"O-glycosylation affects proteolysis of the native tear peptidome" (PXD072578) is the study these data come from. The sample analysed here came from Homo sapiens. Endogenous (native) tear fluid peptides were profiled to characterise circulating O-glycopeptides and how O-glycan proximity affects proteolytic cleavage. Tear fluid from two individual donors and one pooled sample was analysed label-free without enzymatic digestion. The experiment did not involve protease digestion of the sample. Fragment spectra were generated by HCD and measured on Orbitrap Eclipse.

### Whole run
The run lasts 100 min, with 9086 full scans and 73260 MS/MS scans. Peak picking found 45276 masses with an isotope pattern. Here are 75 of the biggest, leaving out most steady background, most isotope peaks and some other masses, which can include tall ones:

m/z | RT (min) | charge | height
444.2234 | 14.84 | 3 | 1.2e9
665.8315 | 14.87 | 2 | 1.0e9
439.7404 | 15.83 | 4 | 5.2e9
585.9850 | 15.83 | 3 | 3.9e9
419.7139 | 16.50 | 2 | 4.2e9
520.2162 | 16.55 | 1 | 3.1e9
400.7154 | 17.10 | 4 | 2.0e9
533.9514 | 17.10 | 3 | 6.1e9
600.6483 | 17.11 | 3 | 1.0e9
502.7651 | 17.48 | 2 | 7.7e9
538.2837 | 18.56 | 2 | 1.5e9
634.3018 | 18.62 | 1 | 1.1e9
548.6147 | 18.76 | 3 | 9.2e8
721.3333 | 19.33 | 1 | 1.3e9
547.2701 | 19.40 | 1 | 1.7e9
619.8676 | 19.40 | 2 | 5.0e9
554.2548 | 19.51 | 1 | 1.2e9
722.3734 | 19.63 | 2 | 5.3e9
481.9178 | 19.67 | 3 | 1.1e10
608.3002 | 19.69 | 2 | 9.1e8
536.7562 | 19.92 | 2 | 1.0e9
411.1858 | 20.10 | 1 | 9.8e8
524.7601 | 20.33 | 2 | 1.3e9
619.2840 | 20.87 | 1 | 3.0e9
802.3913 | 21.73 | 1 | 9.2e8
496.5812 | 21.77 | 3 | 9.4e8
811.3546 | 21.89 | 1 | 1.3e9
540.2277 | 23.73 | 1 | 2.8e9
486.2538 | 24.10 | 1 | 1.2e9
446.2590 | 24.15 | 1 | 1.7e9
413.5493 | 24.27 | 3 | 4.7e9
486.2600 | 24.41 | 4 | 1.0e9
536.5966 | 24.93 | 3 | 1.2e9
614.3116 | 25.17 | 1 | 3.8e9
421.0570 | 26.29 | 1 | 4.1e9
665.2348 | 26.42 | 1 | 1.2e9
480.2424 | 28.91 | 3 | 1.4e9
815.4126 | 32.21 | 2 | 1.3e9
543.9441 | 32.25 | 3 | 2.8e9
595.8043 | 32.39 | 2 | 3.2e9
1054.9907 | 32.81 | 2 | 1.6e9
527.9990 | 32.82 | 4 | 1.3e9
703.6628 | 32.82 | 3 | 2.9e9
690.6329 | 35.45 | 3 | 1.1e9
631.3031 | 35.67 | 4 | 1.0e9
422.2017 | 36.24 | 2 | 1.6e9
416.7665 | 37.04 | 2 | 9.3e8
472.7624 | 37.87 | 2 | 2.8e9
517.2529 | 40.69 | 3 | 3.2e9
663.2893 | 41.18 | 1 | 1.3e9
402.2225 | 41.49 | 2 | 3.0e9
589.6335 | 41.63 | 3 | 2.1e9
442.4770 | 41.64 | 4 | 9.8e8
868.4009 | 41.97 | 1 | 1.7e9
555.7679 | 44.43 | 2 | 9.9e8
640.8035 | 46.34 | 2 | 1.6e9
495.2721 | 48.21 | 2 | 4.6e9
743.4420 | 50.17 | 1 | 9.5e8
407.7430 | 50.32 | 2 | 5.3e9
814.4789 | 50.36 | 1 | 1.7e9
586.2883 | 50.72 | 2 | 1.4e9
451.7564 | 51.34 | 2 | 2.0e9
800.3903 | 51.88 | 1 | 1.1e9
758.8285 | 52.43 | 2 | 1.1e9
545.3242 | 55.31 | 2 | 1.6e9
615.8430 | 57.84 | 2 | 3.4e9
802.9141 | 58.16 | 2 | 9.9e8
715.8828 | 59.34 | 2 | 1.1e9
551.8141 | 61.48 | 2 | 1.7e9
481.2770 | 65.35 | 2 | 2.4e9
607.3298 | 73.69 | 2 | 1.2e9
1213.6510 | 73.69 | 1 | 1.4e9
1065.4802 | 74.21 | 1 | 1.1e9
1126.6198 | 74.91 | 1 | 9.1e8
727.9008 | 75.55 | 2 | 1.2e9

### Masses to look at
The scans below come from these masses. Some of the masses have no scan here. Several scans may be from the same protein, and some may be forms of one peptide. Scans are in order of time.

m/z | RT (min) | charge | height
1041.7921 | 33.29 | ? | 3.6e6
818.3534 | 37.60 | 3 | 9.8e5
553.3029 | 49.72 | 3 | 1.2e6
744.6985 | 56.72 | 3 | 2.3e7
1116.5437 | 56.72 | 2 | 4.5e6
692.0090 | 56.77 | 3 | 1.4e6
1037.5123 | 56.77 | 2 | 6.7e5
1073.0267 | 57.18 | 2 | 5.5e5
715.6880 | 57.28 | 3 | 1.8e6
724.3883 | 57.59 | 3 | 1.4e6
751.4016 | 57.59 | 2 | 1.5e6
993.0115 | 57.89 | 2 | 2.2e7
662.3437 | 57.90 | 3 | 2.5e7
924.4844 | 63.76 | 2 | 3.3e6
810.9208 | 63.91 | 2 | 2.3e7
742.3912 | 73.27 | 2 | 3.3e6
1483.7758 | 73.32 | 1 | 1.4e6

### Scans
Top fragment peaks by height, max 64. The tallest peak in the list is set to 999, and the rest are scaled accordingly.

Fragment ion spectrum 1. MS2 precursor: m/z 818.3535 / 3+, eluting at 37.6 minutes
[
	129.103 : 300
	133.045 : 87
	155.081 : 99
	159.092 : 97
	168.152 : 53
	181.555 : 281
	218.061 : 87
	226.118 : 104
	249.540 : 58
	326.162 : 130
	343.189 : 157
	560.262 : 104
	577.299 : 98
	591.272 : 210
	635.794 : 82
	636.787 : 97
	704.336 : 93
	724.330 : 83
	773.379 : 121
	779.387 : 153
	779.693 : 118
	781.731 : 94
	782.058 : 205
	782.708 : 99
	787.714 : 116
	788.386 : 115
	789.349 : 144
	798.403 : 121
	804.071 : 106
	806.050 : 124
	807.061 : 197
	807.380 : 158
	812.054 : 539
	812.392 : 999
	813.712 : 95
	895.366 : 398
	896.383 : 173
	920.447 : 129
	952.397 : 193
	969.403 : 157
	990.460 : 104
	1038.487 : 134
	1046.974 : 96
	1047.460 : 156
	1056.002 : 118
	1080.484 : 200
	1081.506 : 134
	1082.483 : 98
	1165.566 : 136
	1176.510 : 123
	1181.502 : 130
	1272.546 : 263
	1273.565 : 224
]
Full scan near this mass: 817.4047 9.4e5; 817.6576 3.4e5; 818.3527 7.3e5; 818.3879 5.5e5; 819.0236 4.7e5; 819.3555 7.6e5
Suggested sequence: none found

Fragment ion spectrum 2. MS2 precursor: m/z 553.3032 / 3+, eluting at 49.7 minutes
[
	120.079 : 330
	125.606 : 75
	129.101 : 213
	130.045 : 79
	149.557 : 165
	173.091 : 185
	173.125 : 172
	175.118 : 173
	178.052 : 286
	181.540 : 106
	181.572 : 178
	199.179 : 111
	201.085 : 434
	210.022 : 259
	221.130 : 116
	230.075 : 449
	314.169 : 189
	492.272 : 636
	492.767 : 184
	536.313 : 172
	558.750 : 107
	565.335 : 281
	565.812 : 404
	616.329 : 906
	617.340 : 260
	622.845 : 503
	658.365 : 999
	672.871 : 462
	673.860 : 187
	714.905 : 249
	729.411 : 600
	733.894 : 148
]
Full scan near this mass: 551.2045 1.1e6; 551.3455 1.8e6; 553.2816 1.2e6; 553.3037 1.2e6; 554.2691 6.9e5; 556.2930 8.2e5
Suggested sequence: AELLTFPNSSPGLRR
Chance of being right: 0.90
Could also be: none found
Fragment ions:
| m/z | ion |
|---|---|
| 175.118 | y1 |
| 492.272 | y9++ |
| 565.812 | y10++ |
| 616.329 | y11++ |
| 672.871 | y12++ |
| 729.411 | y13++ |
| 201.085 | b2 |
| 314.169 | b3 |
| 173.091 | a2 |
| 120.079 | Imm-F |

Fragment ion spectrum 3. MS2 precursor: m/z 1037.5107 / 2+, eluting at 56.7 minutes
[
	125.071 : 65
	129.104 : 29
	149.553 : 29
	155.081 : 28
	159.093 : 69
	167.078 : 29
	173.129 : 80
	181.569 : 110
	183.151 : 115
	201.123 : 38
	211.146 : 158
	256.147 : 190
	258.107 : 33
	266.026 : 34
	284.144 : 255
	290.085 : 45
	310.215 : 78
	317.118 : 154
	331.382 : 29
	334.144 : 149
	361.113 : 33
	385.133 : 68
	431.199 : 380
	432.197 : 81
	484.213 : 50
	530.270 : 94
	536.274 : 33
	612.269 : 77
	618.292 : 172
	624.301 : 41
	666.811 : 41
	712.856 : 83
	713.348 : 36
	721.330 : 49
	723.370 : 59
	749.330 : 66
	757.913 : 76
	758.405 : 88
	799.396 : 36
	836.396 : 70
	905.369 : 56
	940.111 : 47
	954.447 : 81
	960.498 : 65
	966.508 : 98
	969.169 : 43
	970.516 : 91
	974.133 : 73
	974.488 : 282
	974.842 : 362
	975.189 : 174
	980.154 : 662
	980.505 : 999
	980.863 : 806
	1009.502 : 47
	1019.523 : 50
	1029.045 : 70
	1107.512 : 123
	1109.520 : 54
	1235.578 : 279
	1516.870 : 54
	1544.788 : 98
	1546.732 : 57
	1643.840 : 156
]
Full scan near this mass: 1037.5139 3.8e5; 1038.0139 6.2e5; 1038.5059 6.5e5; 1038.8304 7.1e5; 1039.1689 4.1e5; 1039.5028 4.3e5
Suggested sequence: SC(cam)HVQHSSLAQPLVVPWE
Chance of being right: 0.90
Could also be: none found
Fragment ions:
| m/z | ion |
|---|---|
| 334.144 | y2 |
| 431.199 | y3 |
| 530.270 | y4 |
| 385.133 | b3 |
| 612.269 | b5 |
| 749.330 | b6 |
| 1107.512 | b10 |
| 1235.578 | b11 |
| 618.292 | b11++ |
| 666.811 | b12++ |
| 723.370 | b13++ |
| 1544.788 | b14 |
| 1643.840 | b15 |
| 905.369 | b8-H2O |
| 721.330 | a6 |
| 310.215 | internal PLV |
| 159.093 | Imm-W |

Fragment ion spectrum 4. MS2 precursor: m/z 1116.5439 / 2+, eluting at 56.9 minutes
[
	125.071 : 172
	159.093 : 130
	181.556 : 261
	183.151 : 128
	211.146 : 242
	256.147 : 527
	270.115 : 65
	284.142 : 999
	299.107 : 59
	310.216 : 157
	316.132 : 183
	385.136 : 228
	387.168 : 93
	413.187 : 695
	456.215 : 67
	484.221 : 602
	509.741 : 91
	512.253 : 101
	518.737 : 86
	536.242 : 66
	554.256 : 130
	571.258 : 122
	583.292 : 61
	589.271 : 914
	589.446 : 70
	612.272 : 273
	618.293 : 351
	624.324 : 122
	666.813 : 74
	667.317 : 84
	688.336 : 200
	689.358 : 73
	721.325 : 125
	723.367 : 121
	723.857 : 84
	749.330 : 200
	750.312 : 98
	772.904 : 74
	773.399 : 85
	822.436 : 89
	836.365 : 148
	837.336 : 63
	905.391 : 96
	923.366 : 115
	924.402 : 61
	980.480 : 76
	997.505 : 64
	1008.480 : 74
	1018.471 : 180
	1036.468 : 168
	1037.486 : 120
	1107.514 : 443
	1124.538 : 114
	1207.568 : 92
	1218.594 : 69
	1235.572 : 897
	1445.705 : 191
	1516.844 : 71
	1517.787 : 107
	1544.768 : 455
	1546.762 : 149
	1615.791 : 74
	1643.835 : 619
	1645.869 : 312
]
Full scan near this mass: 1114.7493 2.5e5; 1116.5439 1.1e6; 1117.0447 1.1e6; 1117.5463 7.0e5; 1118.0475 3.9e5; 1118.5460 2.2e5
Against scan 3, the neutral mass is about 158.07 Da heavier. The peaks in common include scan 3's b6, b10, b11, b11++, b12++, b13++, b14 and b15. Moved by the same mass: that scan's y3 to 589.271 (y5 here), y4 to 688.336 (y6 here).
Suggested sequence: SC(cam)HVQHSSLAQPLVVPWEAS
Chance of being right: 0.99
Could also be: none found
Fragment ions:
| m/z | ion |
|---|---|
| 589.271 | y5 |
| 688.336 | y6 |
| 385.136 | b3 |
| 612.272 | b5 |
| 749.330 | b6 |
| 836.365 | b7 |
| 923.366 | b8 |
| 1036.468 | b9 |
| 1107.514 | b10 |
| 554.256 | b10++ |
| 1235.572 | b11 |
| 618.293 | b11++ |
| 666.813 | b12++ |
| 1445.705 | b13 |
| 723.367 | b13++ |
| 1544.768 | b14 |
| 772.904 | b14++ |
| 1643.835 | b15 |
| 822.436 | b15++ |
| 571.258 | y5-H2O |
| 905.391 | b8-H2O |
| 1018.471 | b9-H2O |
| 721.325 | a6 |
| 1008.480 | a9 |
| 1207.568 | a11 |
| 183.151 | internal PL-CO |
| 211.146 | internal PL |
| 256.147 | internal PW-CO |
| 284.142 | internal PW |
| 310.216 | internal PLV |
| 316.132 | internal WE |
| 387.168 | internal WEA |
| 413.187 | internal PWE |
| 484.221 | internal PWEA |
| 512.253 | internal VPWE |
| 159.093 | Imm-W |
| 667.317 | b12++ isotope |
| 773.399 | b14++ isotope |

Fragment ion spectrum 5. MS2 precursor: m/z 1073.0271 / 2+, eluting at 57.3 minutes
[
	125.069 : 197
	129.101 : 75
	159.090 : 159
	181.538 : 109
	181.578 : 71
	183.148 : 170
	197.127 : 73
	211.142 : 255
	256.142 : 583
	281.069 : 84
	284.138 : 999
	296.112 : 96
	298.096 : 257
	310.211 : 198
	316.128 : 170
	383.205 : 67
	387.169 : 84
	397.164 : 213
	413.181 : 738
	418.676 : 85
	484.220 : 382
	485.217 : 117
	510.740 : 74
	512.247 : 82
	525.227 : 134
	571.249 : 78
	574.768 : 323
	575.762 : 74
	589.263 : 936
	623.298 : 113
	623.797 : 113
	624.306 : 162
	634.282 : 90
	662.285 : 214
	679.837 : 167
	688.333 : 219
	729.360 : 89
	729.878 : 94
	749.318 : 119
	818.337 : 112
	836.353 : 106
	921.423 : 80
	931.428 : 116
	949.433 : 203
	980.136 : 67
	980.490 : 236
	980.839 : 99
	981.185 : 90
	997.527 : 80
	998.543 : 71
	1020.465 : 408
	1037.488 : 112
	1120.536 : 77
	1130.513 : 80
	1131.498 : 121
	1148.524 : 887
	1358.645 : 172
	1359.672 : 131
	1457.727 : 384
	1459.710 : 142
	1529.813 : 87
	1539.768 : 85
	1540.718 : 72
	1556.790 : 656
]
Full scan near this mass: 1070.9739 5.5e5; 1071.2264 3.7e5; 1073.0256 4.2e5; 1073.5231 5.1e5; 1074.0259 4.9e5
Against scan 4, the neutral mass is about 87.03 Da lighter. Shared peaks include that scan's y5 and y6. Moved by the same mass: scan 4's b3 to 298.096 (b2 here), b5 to 525.227 (b4 here), b6 to 662.285 (b5 here), b7 to 749.318 (b6 here), b9 to 949.433 (b8 here).
Suggested sequence: C(cam)HVQHSSLAQPLVVPWEAS
Chance of being right: 0.99
Could also be: none found
Fragment ions:
| m/z | ion |
|---|---|
| 589.263 | y5 |
| 688.333 | y6 |
| 997.527 | y9 |
| 298.096 | b2 |
| 397.164 | b3 |
| 525.227 | b4 |
| 662.285 | b5 |
| 749.318 | b6 |
| 836.353 | b7 |
| 949.433 | b8 |
| 1020.465 | b9 |
| 510.740 | b9++ |
| 1148.524 | b10 |
| 574.768 | b10++ |
| 623.298 | b11++ |
| 1358.645 | b12 |
| 679.837 | b12++ |
| 1457.727 | b13 |
| 729.360 | b13++ |
| 1556.790 | b14 |
| 571.249 | y5-H2O |
| 818.337 | b7-H2O |
| 931.428 | b8-H2O |
| 1130.513 | b10-H2O |
| 1131.498 | b10-NH3 |
| 1539.768 | b14-NH3 |
| 1120.536 | a10 |
| 183.148 | internal PL-CO |
| 197.127 | internal VP |
| 211.142 | internal PL |
| 284.138 | internal PW |
| 310.211 | internal PLV |
| 316.128 | internal WE |
| 383.205 | internal VPW |
| 387.169 | internal WEA |
| 413.181 | internal PWE |
| 484.220 | internal PWEA |
| 512.247 | internal VPWE |
| 159.090 | Imm-W |
| 623.797 | b11++ isotope |

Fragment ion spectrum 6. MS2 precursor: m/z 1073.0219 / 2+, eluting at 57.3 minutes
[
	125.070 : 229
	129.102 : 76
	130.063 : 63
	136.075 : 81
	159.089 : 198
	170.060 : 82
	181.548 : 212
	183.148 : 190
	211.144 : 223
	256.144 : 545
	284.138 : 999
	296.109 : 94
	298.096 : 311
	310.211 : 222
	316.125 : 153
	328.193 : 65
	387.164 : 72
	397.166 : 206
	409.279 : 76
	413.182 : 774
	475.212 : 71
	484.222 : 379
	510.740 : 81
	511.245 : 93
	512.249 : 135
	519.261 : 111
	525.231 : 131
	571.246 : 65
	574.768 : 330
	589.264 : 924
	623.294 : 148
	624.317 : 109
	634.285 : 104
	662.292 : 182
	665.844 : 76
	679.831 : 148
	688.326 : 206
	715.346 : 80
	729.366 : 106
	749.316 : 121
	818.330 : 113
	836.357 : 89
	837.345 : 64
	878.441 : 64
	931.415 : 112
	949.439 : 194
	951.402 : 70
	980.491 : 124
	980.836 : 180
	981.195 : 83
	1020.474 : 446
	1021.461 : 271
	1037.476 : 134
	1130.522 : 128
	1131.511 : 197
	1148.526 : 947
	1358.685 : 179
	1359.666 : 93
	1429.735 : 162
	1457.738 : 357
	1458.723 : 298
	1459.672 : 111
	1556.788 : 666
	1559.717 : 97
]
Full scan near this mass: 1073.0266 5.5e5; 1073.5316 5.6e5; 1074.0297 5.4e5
Same precursor as scan 5 and at about the same time. Shared peaks include that scan's b10++, b11++, b12++, b13, b13++, b14, y5 and y6.
Suggested sequence: C(cam)HVQHSSLAQPLVVPWEAS
Chance of being right: 0.90
Could also be: none found
Fragment ions:
| m/z | ion |
|---|---|
| 589.264 | y5 |
| 688.326 | y6 |
| 298.096 | b2 |
| 397.166 | b3 |
| 525.231 | b4 |
| 662.292 | b5 |
| 749.316 | b6 |
| 836.357 | b7 |
| 949.439 | b8 |
| 1020.474 | b9 |
| 510.740 | b9++ |
| 1148.526 | b10 |
| 574.768 | b10++ |
| 623.294 | b11++ |
| 1358.685 | b12 |
| 679.831 | b12++ |
| 1457.738 | b13 |
| 729.366 | b13++ |
| 1556.788 | b14 |
| 571.246 | y5-H2O |
| 818.330 | b7-H2O |
| 931.415 | b8-H2O |
| 1130.522 | b10-H2O |
| 1131.511 | b10-NH3 |
| 1429.735 | a13 |
| 183.148 | internal PL-CO |
| 211.144 | internal PL |
| 256.144 | internal PW-CO |
| 284.138 | internal PW |
| 310.211 | internal PLV |
| 409.279 | internal PLVV |
| 413.182 | internal PWE |
| 484.222 | internal PWEA |
| 512.249 | internal VPWE |
| 159.089 | Imm-W |
| 511.245 | b9++ isotope |

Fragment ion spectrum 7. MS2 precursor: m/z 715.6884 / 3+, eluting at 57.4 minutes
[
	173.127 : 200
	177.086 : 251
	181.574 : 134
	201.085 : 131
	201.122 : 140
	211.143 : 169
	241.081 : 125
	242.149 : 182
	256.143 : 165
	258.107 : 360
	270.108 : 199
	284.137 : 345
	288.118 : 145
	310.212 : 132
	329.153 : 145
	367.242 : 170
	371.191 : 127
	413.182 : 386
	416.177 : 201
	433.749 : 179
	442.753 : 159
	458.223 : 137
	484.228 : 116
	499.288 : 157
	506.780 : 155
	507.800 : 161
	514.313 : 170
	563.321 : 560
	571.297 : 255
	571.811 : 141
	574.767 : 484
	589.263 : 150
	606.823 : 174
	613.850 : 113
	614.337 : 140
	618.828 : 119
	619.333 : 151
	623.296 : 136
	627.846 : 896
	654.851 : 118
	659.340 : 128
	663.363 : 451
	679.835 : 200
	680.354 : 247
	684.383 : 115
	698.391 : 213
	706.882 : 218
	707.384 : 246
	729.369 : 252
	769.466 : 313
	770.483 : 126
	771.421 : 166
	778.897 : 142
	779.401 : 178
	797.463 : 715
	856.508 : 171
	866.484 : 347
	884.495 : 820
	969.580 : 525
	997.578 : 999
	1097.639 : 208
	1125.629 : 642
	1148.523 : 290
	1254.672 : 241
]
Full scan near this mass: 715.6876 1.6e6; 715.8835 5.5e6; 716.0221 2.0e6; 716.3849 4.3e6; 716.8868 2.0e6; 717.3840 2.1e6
The same neutral mass as scan 5, in a different charge state and at about the same time. Shared peaks include that scan's b10, b10++, b11++, b12++, b13++ and y5.
Suggested sequence: C(cam)HVQHSSLAQPLVVPWEAS
Chance of being right: 0.90
Could also be: none found
Fragment ions:
| m/z | ion |
|---|---|
| 177.086 | y2 |
| 589.263 | y5 |
| 1148.523 | b10 |
| 574.767 | b10++ |
| 623.296 | b11++ |
| 679.835 | b12++ |
| 729.369 | b13++ |
| 778.897 | b14++ |
| 288.118 | y3-H2O |
| 779.401 | b14++ isotope |
Further peaks fit a co-eluting peptide: LPRFPSVSLQEAS, 2+, precursor 715.88. Ions: b2 211.143, b3 367.242, b4 514.313, b7 797.463, b8 884.495, b9 997.578

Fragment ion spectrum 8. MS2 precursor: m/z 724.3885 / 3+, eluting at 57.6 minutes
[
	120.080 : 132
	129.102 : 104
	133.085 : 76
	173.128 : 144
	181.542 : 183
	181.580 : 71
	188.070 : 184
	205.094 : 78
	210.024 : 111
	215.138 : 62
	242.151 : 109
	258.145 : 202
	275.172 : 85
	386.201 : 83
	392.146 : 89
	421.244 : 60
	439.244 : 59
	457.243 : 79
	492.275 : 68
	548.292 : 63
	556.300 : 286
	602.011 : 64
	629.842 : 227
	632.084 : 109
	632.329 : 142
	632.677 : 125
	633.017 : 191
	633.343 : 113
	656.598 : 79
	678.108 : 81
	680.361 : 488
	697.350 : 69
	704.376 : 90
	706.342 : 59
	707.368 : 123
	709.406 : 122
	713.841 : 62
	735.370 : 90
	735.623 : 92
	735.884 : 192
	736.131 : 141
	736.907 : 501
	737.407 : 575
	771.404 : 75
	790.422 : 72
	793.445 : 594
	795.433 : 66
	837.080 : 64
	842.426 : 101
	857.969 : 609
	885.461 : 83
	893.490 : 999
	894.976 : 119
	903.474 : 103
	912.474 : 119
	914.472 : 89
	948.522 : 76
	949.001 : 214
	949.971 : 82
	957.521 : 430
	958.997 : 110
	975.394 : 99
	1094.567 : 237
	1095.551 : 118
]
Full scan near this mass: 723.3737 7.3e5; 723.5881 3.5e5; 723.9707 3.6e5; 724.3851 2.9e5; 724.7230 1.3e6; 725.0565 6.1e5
Suggested sequence: SGIQAELLTFPNSSPGLRRQ
Chance of being right: 0.90
Could also be: none found
Fragment ions:
| m/z | ion |
|---|---|
| 556.300 | y10++ |
| 629.842 | y11++ |
| 680.361 | y12++ |
| 736.907 | y13++ |
| 793.445 | y14++ |
| 857.969 | y15++ |
| 893.490 | y16++ |
| 957.521 | y17++ |
| 258.145 | b3 |
| 386.201 | b4 |
| 457.243 | b5 |
| 709.406 | y6-NH3 |
| 1094.567 | y10-NH3 |
| 948.522 | y17-H2O++ |
| 949.001 | y17-NH3++ |
| 795.433 | b8-NH3 |
| 215.138 | internal LT |
| 242.151 | internal IQ |
| 120.080 | Imm-F |
| 737.407 | y13++ isotope |

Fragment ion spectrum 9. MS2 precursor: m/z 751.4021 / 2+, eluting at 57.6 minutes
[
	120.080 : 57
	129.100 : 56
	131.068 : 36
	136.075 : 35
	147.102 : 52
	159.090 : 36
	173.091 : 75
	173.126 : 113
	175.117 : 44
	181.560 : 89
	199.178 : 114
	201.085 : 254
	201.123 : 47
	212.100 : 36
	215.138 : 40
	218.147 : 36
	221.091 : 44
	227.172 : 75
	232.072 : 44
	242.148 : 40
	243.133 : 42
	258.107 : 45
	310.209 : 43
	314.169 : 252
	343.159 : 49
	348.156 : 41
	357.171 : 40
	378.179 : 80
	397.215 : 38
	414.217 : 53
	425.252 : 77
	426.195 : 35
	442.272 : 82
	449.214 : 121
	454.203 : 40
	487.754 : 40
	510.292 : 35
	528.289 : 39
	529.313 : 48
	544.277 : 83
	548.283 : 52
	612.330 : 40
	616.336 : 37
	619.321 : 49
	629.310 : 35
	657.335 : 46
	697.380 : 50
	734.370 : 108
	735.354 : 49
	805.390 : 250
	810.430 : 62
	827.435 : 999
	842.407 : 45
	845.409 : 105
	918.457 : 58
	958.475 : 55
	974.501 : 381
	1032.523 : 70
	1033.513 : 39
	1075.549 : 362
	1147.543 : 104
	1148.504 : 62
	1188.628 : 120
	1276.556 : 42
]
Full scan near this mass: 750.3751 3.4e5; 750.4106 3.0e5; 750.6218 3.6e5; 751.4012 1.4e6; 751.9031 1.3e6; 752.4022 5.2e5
Against scan 2, the neutral mass is about 156.10 Da lighter. Recurring here: scan 2's b2, b3 and y1. Moved by the same mass, divided by the ion's charge: scan 2's y9++ to 414.217 (y8++ here), y10++ to 487.754 (y9++ here).
Suggested sequence: AELLTFPNSSPGLR
Chance of being right: 0.99
Could also be: none found
Fragment ions:
| m/z | ion |
|---|---|
| 175.117 | y1 |
| 442.272 | y4 |
| 529.313 | y5 |
| 616.336 | y6 |
| 827.435 | y8 |
| 414.217 | y8++ |
| 974.501 | y9 |
| 487.754 | y9++ |
| 1075.549 | y10 |
| 1188.628 | y11 |
| 201.085 | b2 |
| 314.169 | b3 |
| 528.289 | b5 |
| 425.252 | y4-NH3 |
| 510.292 | b5-H2O |
| 173.091 | a2 |
| 199.178 | internal LL-CO |
| 212.100 | internal PN |
| 215.138 | internal LT |
| 227.172 | internal LL |
| 243.133 | internal EL |
| 120.080 | Imm-F |

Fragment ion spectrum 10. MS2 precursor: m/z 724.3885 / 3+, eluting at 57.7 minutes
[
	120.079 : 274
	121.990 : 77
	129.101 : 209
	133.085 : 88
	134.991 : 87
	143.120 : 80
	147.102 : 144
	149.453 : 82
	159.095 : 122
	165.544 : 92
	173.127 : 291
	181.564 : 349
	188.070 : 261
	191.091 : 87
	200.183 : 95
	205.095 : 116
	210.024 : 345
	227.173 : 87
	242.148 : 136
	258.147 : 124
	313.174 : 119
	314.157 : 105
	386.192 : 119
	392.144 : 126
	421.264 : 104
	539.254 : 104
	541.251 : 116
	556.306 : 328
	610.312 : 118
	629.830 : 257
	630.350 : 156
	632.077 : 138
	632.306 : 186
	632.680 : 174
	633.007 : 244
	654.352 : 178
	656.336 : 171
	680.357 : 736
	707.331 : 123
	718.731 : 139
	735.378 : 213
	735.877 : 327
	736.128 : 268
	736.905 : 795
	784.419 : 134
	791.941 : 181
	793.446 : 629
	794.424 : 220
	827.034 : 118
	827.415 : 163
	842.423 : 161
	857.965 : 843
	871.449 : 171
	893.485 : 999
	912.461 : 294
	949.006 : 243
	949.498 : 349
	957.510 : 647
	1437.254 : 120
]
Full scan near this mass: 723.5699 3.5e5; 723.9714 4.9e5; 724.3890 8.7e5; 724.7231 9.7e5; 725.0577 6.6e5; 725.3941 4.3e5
The same precursor as scan 8 and at about the same time. Shared peaks include scan 8's y10++, y11++, y12++, y13++, y14++, y15++, y16++ and y17++.
Suggested sequence: SGIQAELLTFPNSSPGLRRQ
Chance of being right: 0.90
Could also be: none found
Fragment ions:
| m/z | ion |
|---|---|
| 556.306 | y10++ |
| 629.830 | y11++ |
| 680.357 | y12++ |
| 736.905 | y13++ |
| 793.446 | y14++ |
| 857.965 | y15++ |
| 893.485 | y16++ |
| 957.510 | y17++ |
| 258.147 | b3 |
| 949.006 | y17-NH3++ |
| 242.148 | internal IQ |
| 120.079 | Imm-F |

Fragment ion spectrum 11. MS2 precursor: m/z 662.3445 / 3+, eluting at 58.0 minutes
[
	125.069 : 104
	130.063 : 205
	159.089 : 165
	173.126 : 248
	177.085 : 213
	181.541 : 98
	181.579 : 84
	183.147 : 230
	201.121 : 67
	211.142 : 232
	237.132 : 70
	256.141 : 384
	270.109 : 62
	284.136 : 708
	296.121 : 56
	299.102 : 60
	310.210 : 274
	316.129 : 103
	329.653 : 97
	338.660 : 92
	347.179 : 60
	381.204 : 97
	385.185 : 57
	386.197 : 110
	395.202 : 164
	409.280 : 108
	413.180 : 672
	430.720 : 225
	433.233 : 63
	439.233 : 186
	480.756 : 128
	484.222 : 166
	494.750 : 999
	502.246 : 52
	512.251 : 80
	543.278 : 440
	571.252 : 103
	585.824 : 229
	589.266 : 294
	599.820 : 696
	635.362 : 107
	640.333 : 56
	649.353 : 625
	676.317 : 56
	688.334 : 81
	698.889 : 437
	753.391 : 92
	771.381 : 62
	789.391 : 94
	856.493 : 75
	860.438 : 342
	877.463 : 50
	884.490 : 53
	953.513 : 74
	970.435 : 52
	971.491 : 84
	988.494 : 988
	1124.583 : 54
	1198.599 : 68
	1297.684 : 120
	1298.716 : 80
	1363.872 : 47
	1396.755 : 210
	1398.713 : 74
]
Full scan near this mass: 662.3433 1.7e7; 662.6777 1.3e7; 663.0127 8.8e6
Relative to scan 6, the neutral mass is about 160.02 Da lighter. Recurring here: that scan's y5 and y6. Moved by the same mass, divided by the ion's charge: scan 6's b9 to 860.438 (b8 here), b9++ to 430.720 (b8++ here), b10 to 988.494 (b9 here), b10++ to 494.750 (b9++ here), b11++ to 543.278 (b10++ here).
Suggested sequence: HVQHSSLAQPLVVPWEAS
Chance of being right: 0.99
Could also be: none found
Fragment ions:
| m/z | ion |
|---|---|
| 177.085 | y2 |
| 589.266 | y5 |
| 688.334 | y6 |
| 237.132 | b2 |
| 502.246 | b4 |
| 676.317 | b6 |
| 338.660 | b6++ |
| 789.391 | b7 |
| 395.202 | b7++ |
| 860.438 | b8 |
| 430.720 | b8++ |
| 988.494 | b9 |
| 494.750 | b9++ |
| 543.278 | b10++ |
| 599.820 | b11++ |
| 1297.684 | b12 |
| 649.353 | b12++ |
| 1396.755 | b13 |
| 698.889 | b13++ |
| 571.252 | y5-H2O |
| 347.179 | b3-H2O |
| 329.653 | b6-H2O++ |
| 771.381 | b7-H2O |
| 386.197 | b7-H2O++ |
| 183.147 | internal PL-CO |
| 201.121 | internal SL |
| 211.142 | internal PL |
| 284.136 | internal PW |
| 310.210 | internal PLV |
| 316.129 | internal WE |
| 409.280 | internal PLVV |
| 413.180 | internal PWE |
| 512.251 | internal VPWE |

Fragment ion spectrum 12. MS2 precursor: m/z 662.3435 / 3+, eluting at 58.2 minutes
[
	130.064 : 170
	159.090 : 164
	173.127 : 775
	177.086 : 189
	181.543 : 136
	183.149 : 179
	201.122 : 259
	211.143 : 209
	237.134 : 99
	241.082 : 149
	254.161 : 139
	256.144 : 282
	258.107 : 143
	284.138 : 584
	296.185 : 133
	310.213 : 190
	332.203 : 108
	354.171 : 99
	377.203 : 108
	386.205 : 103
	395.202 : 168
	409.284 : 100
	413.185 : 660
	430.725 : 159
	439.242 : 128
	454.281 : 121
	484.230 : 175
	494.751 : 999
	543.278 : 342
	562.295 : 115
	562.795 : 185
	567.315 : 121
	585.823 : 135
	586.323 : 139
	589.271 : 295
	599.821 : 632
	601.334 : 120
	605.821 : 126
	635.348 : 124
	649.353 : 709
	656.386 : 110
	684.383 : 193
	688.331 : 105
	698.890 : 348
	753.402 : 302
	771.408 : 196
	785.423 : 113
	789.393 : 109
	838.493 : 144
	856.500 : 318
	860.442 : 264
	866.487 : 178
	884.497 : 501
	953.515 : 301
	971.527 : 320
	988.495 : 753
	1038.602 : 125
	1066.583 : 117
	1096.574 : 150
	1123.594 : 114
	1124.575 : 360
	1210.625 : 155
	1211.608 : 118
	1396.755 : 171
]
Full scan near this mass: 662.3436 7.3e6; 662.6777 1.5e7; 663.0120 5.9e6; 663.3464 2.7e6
Same precursor as scan 11 and at about the same time. Shared peaks include scan 11's b10++, b11++, b12++, b13, b13++, y2, y5 and y6.
Suggested sequence: HVQHSSLAQPLVVPWEAS
Chance of being right: 0.99
Could also be: none found
Fragment ions:
| m/z | ion |
|---|---|
| 177.086 | y2 |
| 589.271 | y5 |
| 688.331 | y6 |
| 237.134 | b2 |
| 789.393 | b7 |
| 395.202 | b7++ |
| 860.442 | b8 |
| 430.725 | b8++ |
| 988.495 | b9 |
| 494.751 | b9++ |
| 543.278 | b10++ |
| 599.821 | b11++ |
| 649.353 | b12++ |
| 1396.755 | b13 |
| 698.890 | b13++ |
| 386.205 | b7-H2O++ |
| 310.213 | internal PLV |
| 409.284 | internal PLVV |
| 159.090 | Imm-W |

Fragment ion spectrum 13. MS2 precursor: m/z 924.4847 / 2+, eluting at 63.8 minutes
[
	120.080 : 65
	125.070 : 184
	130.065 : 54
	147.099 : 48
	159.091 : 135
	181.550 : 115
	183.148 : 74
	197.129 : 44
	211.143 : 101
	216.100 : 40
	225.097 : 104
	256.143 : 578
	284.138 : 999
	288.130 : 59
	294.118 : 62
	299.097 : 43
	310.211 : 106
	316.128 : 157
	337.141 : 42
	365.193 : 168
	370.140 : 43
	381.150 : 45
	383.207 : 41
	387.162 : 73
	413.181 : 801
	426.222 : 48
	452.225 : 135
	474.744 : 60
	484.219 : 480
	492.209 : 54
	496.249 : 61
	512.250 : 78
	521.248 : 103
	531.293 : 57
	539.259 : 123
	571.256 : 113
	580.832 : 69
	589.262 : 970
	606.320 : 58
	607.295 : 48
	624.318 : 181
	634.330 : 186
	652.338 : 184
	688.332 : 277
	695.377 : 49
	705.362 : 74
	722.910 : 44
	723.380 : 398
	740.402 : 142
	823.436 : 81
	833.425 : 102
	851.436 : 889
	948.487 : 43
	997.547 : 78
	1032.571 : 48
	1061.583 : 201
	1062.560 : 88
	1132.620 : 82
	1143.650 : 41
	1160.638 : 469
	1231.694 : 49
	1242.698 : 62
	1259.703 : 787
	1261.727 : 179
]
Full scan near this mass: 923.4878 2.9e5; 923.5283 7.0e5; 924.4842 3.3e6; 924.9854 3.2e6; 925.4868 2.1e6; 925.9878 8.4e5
Against scan 12, the neutral mass is about 137.05 Da lighter. The peaks in common include scan 12's y5 and y6. Moved by the same mass, divided by the ion's charge: scan 12's b7 to 652.338 (b6 here), b8 to 723.380 (b7 here), b9 to 851.436 (b8 here), b9++ to 426.222 (b8++ here), b10++ to 474.744 (b9++ here).
Suggested sequence: VQHSSLAQPLVVPWEAS
Chance of being right: 0.99
Could also be: none found
Fragment ions:
| m/z | ion |
|---|---|
| 492.209 | y4 |
| 589.262 | y5 |
| 688.332 | y6 |
| 997.547 | y9 |
| 365.193 | b3 |
| 452.225 | b4 |
| 539.259 | b5 |
| 652.338 | b6 |
| 723.380 | b7 |
| 851.436 | b8 |
| 426.222 | b8++ |
| 948.487 | b9 |
| 474.744 | b9++ |
| 1061.583 | b10 |
| 531.293 | b10++ |
| 1160.638 | b11 |
| 580.832 | b11++ |
| 1259.703 | b12 |
| 571.256 | y5-H2O |
| 521.248 | b5-H2O |
| 634.330 | b6-H2O |
| 705.362 | b7-H2O |
| 833.425 | b8-H2O |
| 1242.698 | b12-NH3 |
| 183.148 | internal PL-CO |
| 197.129 | internal VP |
| 211.143 | internal PL |
| 225.097 | internal HS |
| 256.143 | internal PW-CO |
| 284.138 | internal PW |
| 310.211 | internal PLV |
| 316.128 | internal WE |
| 383.207 | internal VPW |
| 413.181 | internal PWE |
| 484.219 | internal PWEA |
| 512.250 | internal VPWE |
| 159.091 | Imm-W |

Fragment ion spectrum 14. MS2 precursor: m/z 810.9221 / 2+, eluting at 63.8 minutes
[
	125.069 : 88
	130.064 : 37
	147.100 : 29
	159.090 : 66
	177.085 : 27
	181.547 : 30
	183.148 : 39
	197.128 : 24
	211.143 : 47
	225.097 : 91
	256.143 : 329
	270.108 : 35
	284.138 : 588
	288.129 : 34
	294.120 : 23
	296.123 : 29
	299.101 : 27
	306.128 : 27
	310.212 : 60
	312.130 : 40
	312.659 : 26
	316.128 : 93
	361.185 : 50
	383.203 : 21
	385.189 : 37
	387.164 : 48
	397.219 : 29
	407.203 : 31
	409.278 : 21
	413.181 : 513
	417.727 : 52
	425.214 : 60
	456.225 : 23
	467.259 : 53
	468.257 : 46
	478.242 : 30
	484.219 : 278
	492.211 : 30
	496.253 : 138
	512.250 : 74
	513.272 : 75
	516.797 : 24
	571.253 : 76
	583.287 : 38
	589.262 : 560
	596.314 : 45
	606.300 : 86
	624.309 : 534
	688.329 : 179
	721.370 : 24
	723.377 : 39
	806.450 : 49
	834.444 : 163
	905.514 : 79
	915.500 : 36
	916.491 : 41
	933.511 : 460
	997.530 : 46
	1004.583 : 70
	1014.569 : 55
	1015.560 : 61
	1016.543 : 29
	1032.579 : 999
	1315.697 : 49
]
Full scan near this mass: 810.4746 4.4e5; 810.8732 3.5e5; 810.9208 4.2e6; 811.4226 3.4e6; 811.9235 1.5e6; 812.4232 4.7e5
Relative to scan 13, the neutral mass is about 227.13 Da lighter. Recurring here: that scan's y4, y5, y6 and y9. Shifted by that mass: that scan's b4 to 225.097 (b2 here), b5 to 312.130 (b3 here), b6 to 425.214 (b4 here), b7 to 496.253 (b5 here), b8 to 624.309 (b6 here).
Suggested sequence: HSSLAQPLVVPWEAS
Chance of being right: 0.99
Could also be: none found
Fragment ions:
| m/z | ion |
|---|---|
| 177.085 | y2 |
| 306.128 | y3 |
| 492.211 | y4 |
| 589.262 | y5 |
| 688.329 | y6 |
| 997.530 | y9 |
| 225.097 | b2 |
| 312.130 | b3 |
| 425.214 | b4 |
| 496.253 | b5 |
| 624.309 | b6 |
| 721.370 | b7 |
| 361.185 | b7++ |
| 834.444 | b8 |
| 417.727 | b8++ |
| 933.511 | b9 |
| 467.259 | b9++ |
| 1032.579 | b10 |
| 516.797 | b10++ |
| 1315.697 | b12 |
| 571.253 | y5-H2O |
| 294.120 | b3-H2O |
| 407.203 | b4-H2O |
| 478.242 | b5-H2O |
| 606.300 | b6-H2O |
| 915.500 | b9-H2O |
| 916.491 | b9-NH3 |
| 1014.569 | b10-H2O |
| 1015.560 | b10-NH3 |
| 284.138 | a3 |
| 397.219 | a4 |
| 468.257 | a5 |
| 596.314 | a6 |
| 806.450 | a8 |
| 905.514 | a9 |
| 1004.583 | a10 |
| 183.148 | internal PL-CO |
| 197.128 | internal VP |
| 211.143 | internal PL |
| 310.212 | internal PLV |
| 316.128 | internal WE |
| 387.164 | internal WEA |
| 409.278 | internal PLVV |
| 413.181 | internal PWE |
| 484.219 | internal PWEA |
| 512.250 | internal VPWE |
| 159.090 | Imm-W |

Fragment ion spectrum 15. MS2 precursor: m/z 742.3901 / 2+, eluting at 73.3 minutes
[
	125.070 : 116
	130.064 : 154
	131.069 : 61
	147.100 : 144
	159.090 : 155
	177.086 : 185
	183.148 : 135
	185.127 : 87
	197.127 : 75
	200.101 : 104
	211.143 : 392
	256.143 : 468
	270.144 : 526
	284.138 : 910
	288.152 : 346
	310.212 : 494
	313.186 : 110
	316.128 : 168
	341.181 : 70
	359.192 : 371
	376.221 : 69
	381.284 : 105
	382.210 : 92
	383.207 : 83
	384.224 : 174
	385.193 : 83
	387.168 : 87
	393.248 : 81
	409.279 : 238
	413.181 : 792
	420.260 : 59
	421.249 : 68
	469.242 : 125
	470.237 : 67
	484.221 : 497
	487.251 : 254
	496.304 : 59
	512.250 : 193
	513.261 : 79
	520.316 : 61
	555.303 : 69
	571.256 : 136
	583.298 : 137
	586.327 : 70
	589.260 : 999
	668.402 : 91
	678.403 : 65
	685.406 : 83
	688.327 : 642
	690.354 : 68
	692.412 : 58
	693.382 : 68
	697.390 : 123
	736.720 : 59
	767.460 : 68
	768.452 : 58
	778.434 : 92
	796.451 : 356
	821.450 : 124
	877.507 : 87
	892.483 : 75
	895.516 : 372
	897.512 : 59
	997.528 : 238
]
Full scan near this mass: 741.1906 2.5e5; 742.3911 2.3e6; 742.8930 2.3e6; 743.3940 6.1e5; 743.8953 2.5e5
Compared with scan 14, the neutral mass is about 137.06 Da lighter. The peaks in common include that scan's y2, y5, y6 and y9. Moved by the same mass: that scan's b4 to 288.152 (b3 here), b5 to 359.192 (b4 here), b6 to 487.251 (b5 here), b8 to 697.390 (b7 here), b9 to 796.451 (b8 here).
Suggested sequence: SSLAQPLVVPWEAS
Chance of being right: 0.99
Could also be: none found
Fragment ions:
| m/z | ion |
|---|---|
| 177.086 | y2 |
| 589.260 | y5 |
| 688.327 | y6 |
| 997.528 | y9 |
| 288.152 | b3 |
| 359.192 | b4 |
| 487.251 | b5 |
| 697.390 | b7 |
| 796.451 | b8 |
| 895.516 | b9 |
| 571.256 | y5-H2O |
| 270.144 | b3-H2O |
| 341.181 | b4-H2O |
| 469.242 | b5-H2O |
| 778.434 | b8-H2O |
| 877.507 | b9-H2O |
| 768.452 | a8 |
| 183.148 | internal PL-CO |
| 185.127 | internal LA |
| 197.127 | internal VP |
| 200.101 | internal AQ |
| 211.143 | internal PL |
| 256.143 | internal PW-CO |
| 284.138 | internal PW |
| 310.212 | internal PLV |
| 313.186 | internal LAQ |
| 316.128 | internal WE |
| 383.207 | internal VPW |
| 409.279 | internal PLVV |
| 413.181 | internal PWE |
| 512.250 | internal VPWE |
| 692.412 | internal PLVVPW |
| 159.090 | Imm-W |

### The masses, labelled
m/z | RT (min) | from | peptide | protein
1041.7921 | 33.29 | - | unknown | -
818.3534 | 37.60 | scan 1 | unknown | -
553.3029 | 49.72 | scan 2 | AELLTFPNSSPGLRR | CDH1
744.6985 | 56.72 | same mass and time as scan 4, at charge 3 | SC(cam)HVQHSSLAQPLVVPWEAS | AZGP1
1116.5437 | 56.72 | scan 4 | SC(cam)HVQHSSLAQPLVVPWEAS | AZGP1
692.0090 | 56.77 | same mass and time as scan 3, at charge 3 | SC(cam)HVQHSSLAQPLVVPWE | AZGP1
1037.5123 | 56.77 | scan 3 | SC(cam)HVQHSSLAQPLVVPWE | AZGP1
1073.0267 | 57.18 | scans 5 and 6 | C(cam)HVQHSSLAQPLVVPWEAS | AZGP1
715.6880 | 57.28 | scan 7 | C(cam)HVQHSSLAQPLVVPWEAS | AZGP1
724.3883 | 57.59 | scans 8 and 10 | SGIQAELLTFPNSSPGLRRQ | CDH1
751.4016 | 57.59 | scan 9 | AELLTFPNSSPGLR | CDH1
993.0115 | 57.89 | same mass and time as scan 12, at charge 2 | HVQHSSLAQPLVVPWEAS | AZGP1
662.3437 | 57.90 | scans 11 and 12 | HVQHSSLAQPLVVPWEAS | AZGP1
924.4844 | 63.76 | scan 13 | VQHSSLAQPLVVPWEAS | AZGP1
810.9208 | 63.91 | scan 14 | HSSLAQPLVVPWEAS | AZGP1
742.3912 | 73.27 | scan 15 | SSLAQPLVVPWEAS | AZGP1
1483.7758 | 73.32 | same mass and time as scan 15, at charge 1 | SSLAQPLVVPWEAS | AZGP1

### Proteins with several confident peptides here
- Scans 2, 8, 9 and 10: 3 peptides of Cadherin-1 (CDH1, P12830). These scans cover residues 133-152 of its 882 residues.
- Scans 3, 4, 5, 6, 7, 11, 12, 13, 14 and 15: 7 peptides of Zinc-alpha-2-glycoprotein (AZGP1, P25311). These scans cover residues 279-298 of its 298 residues.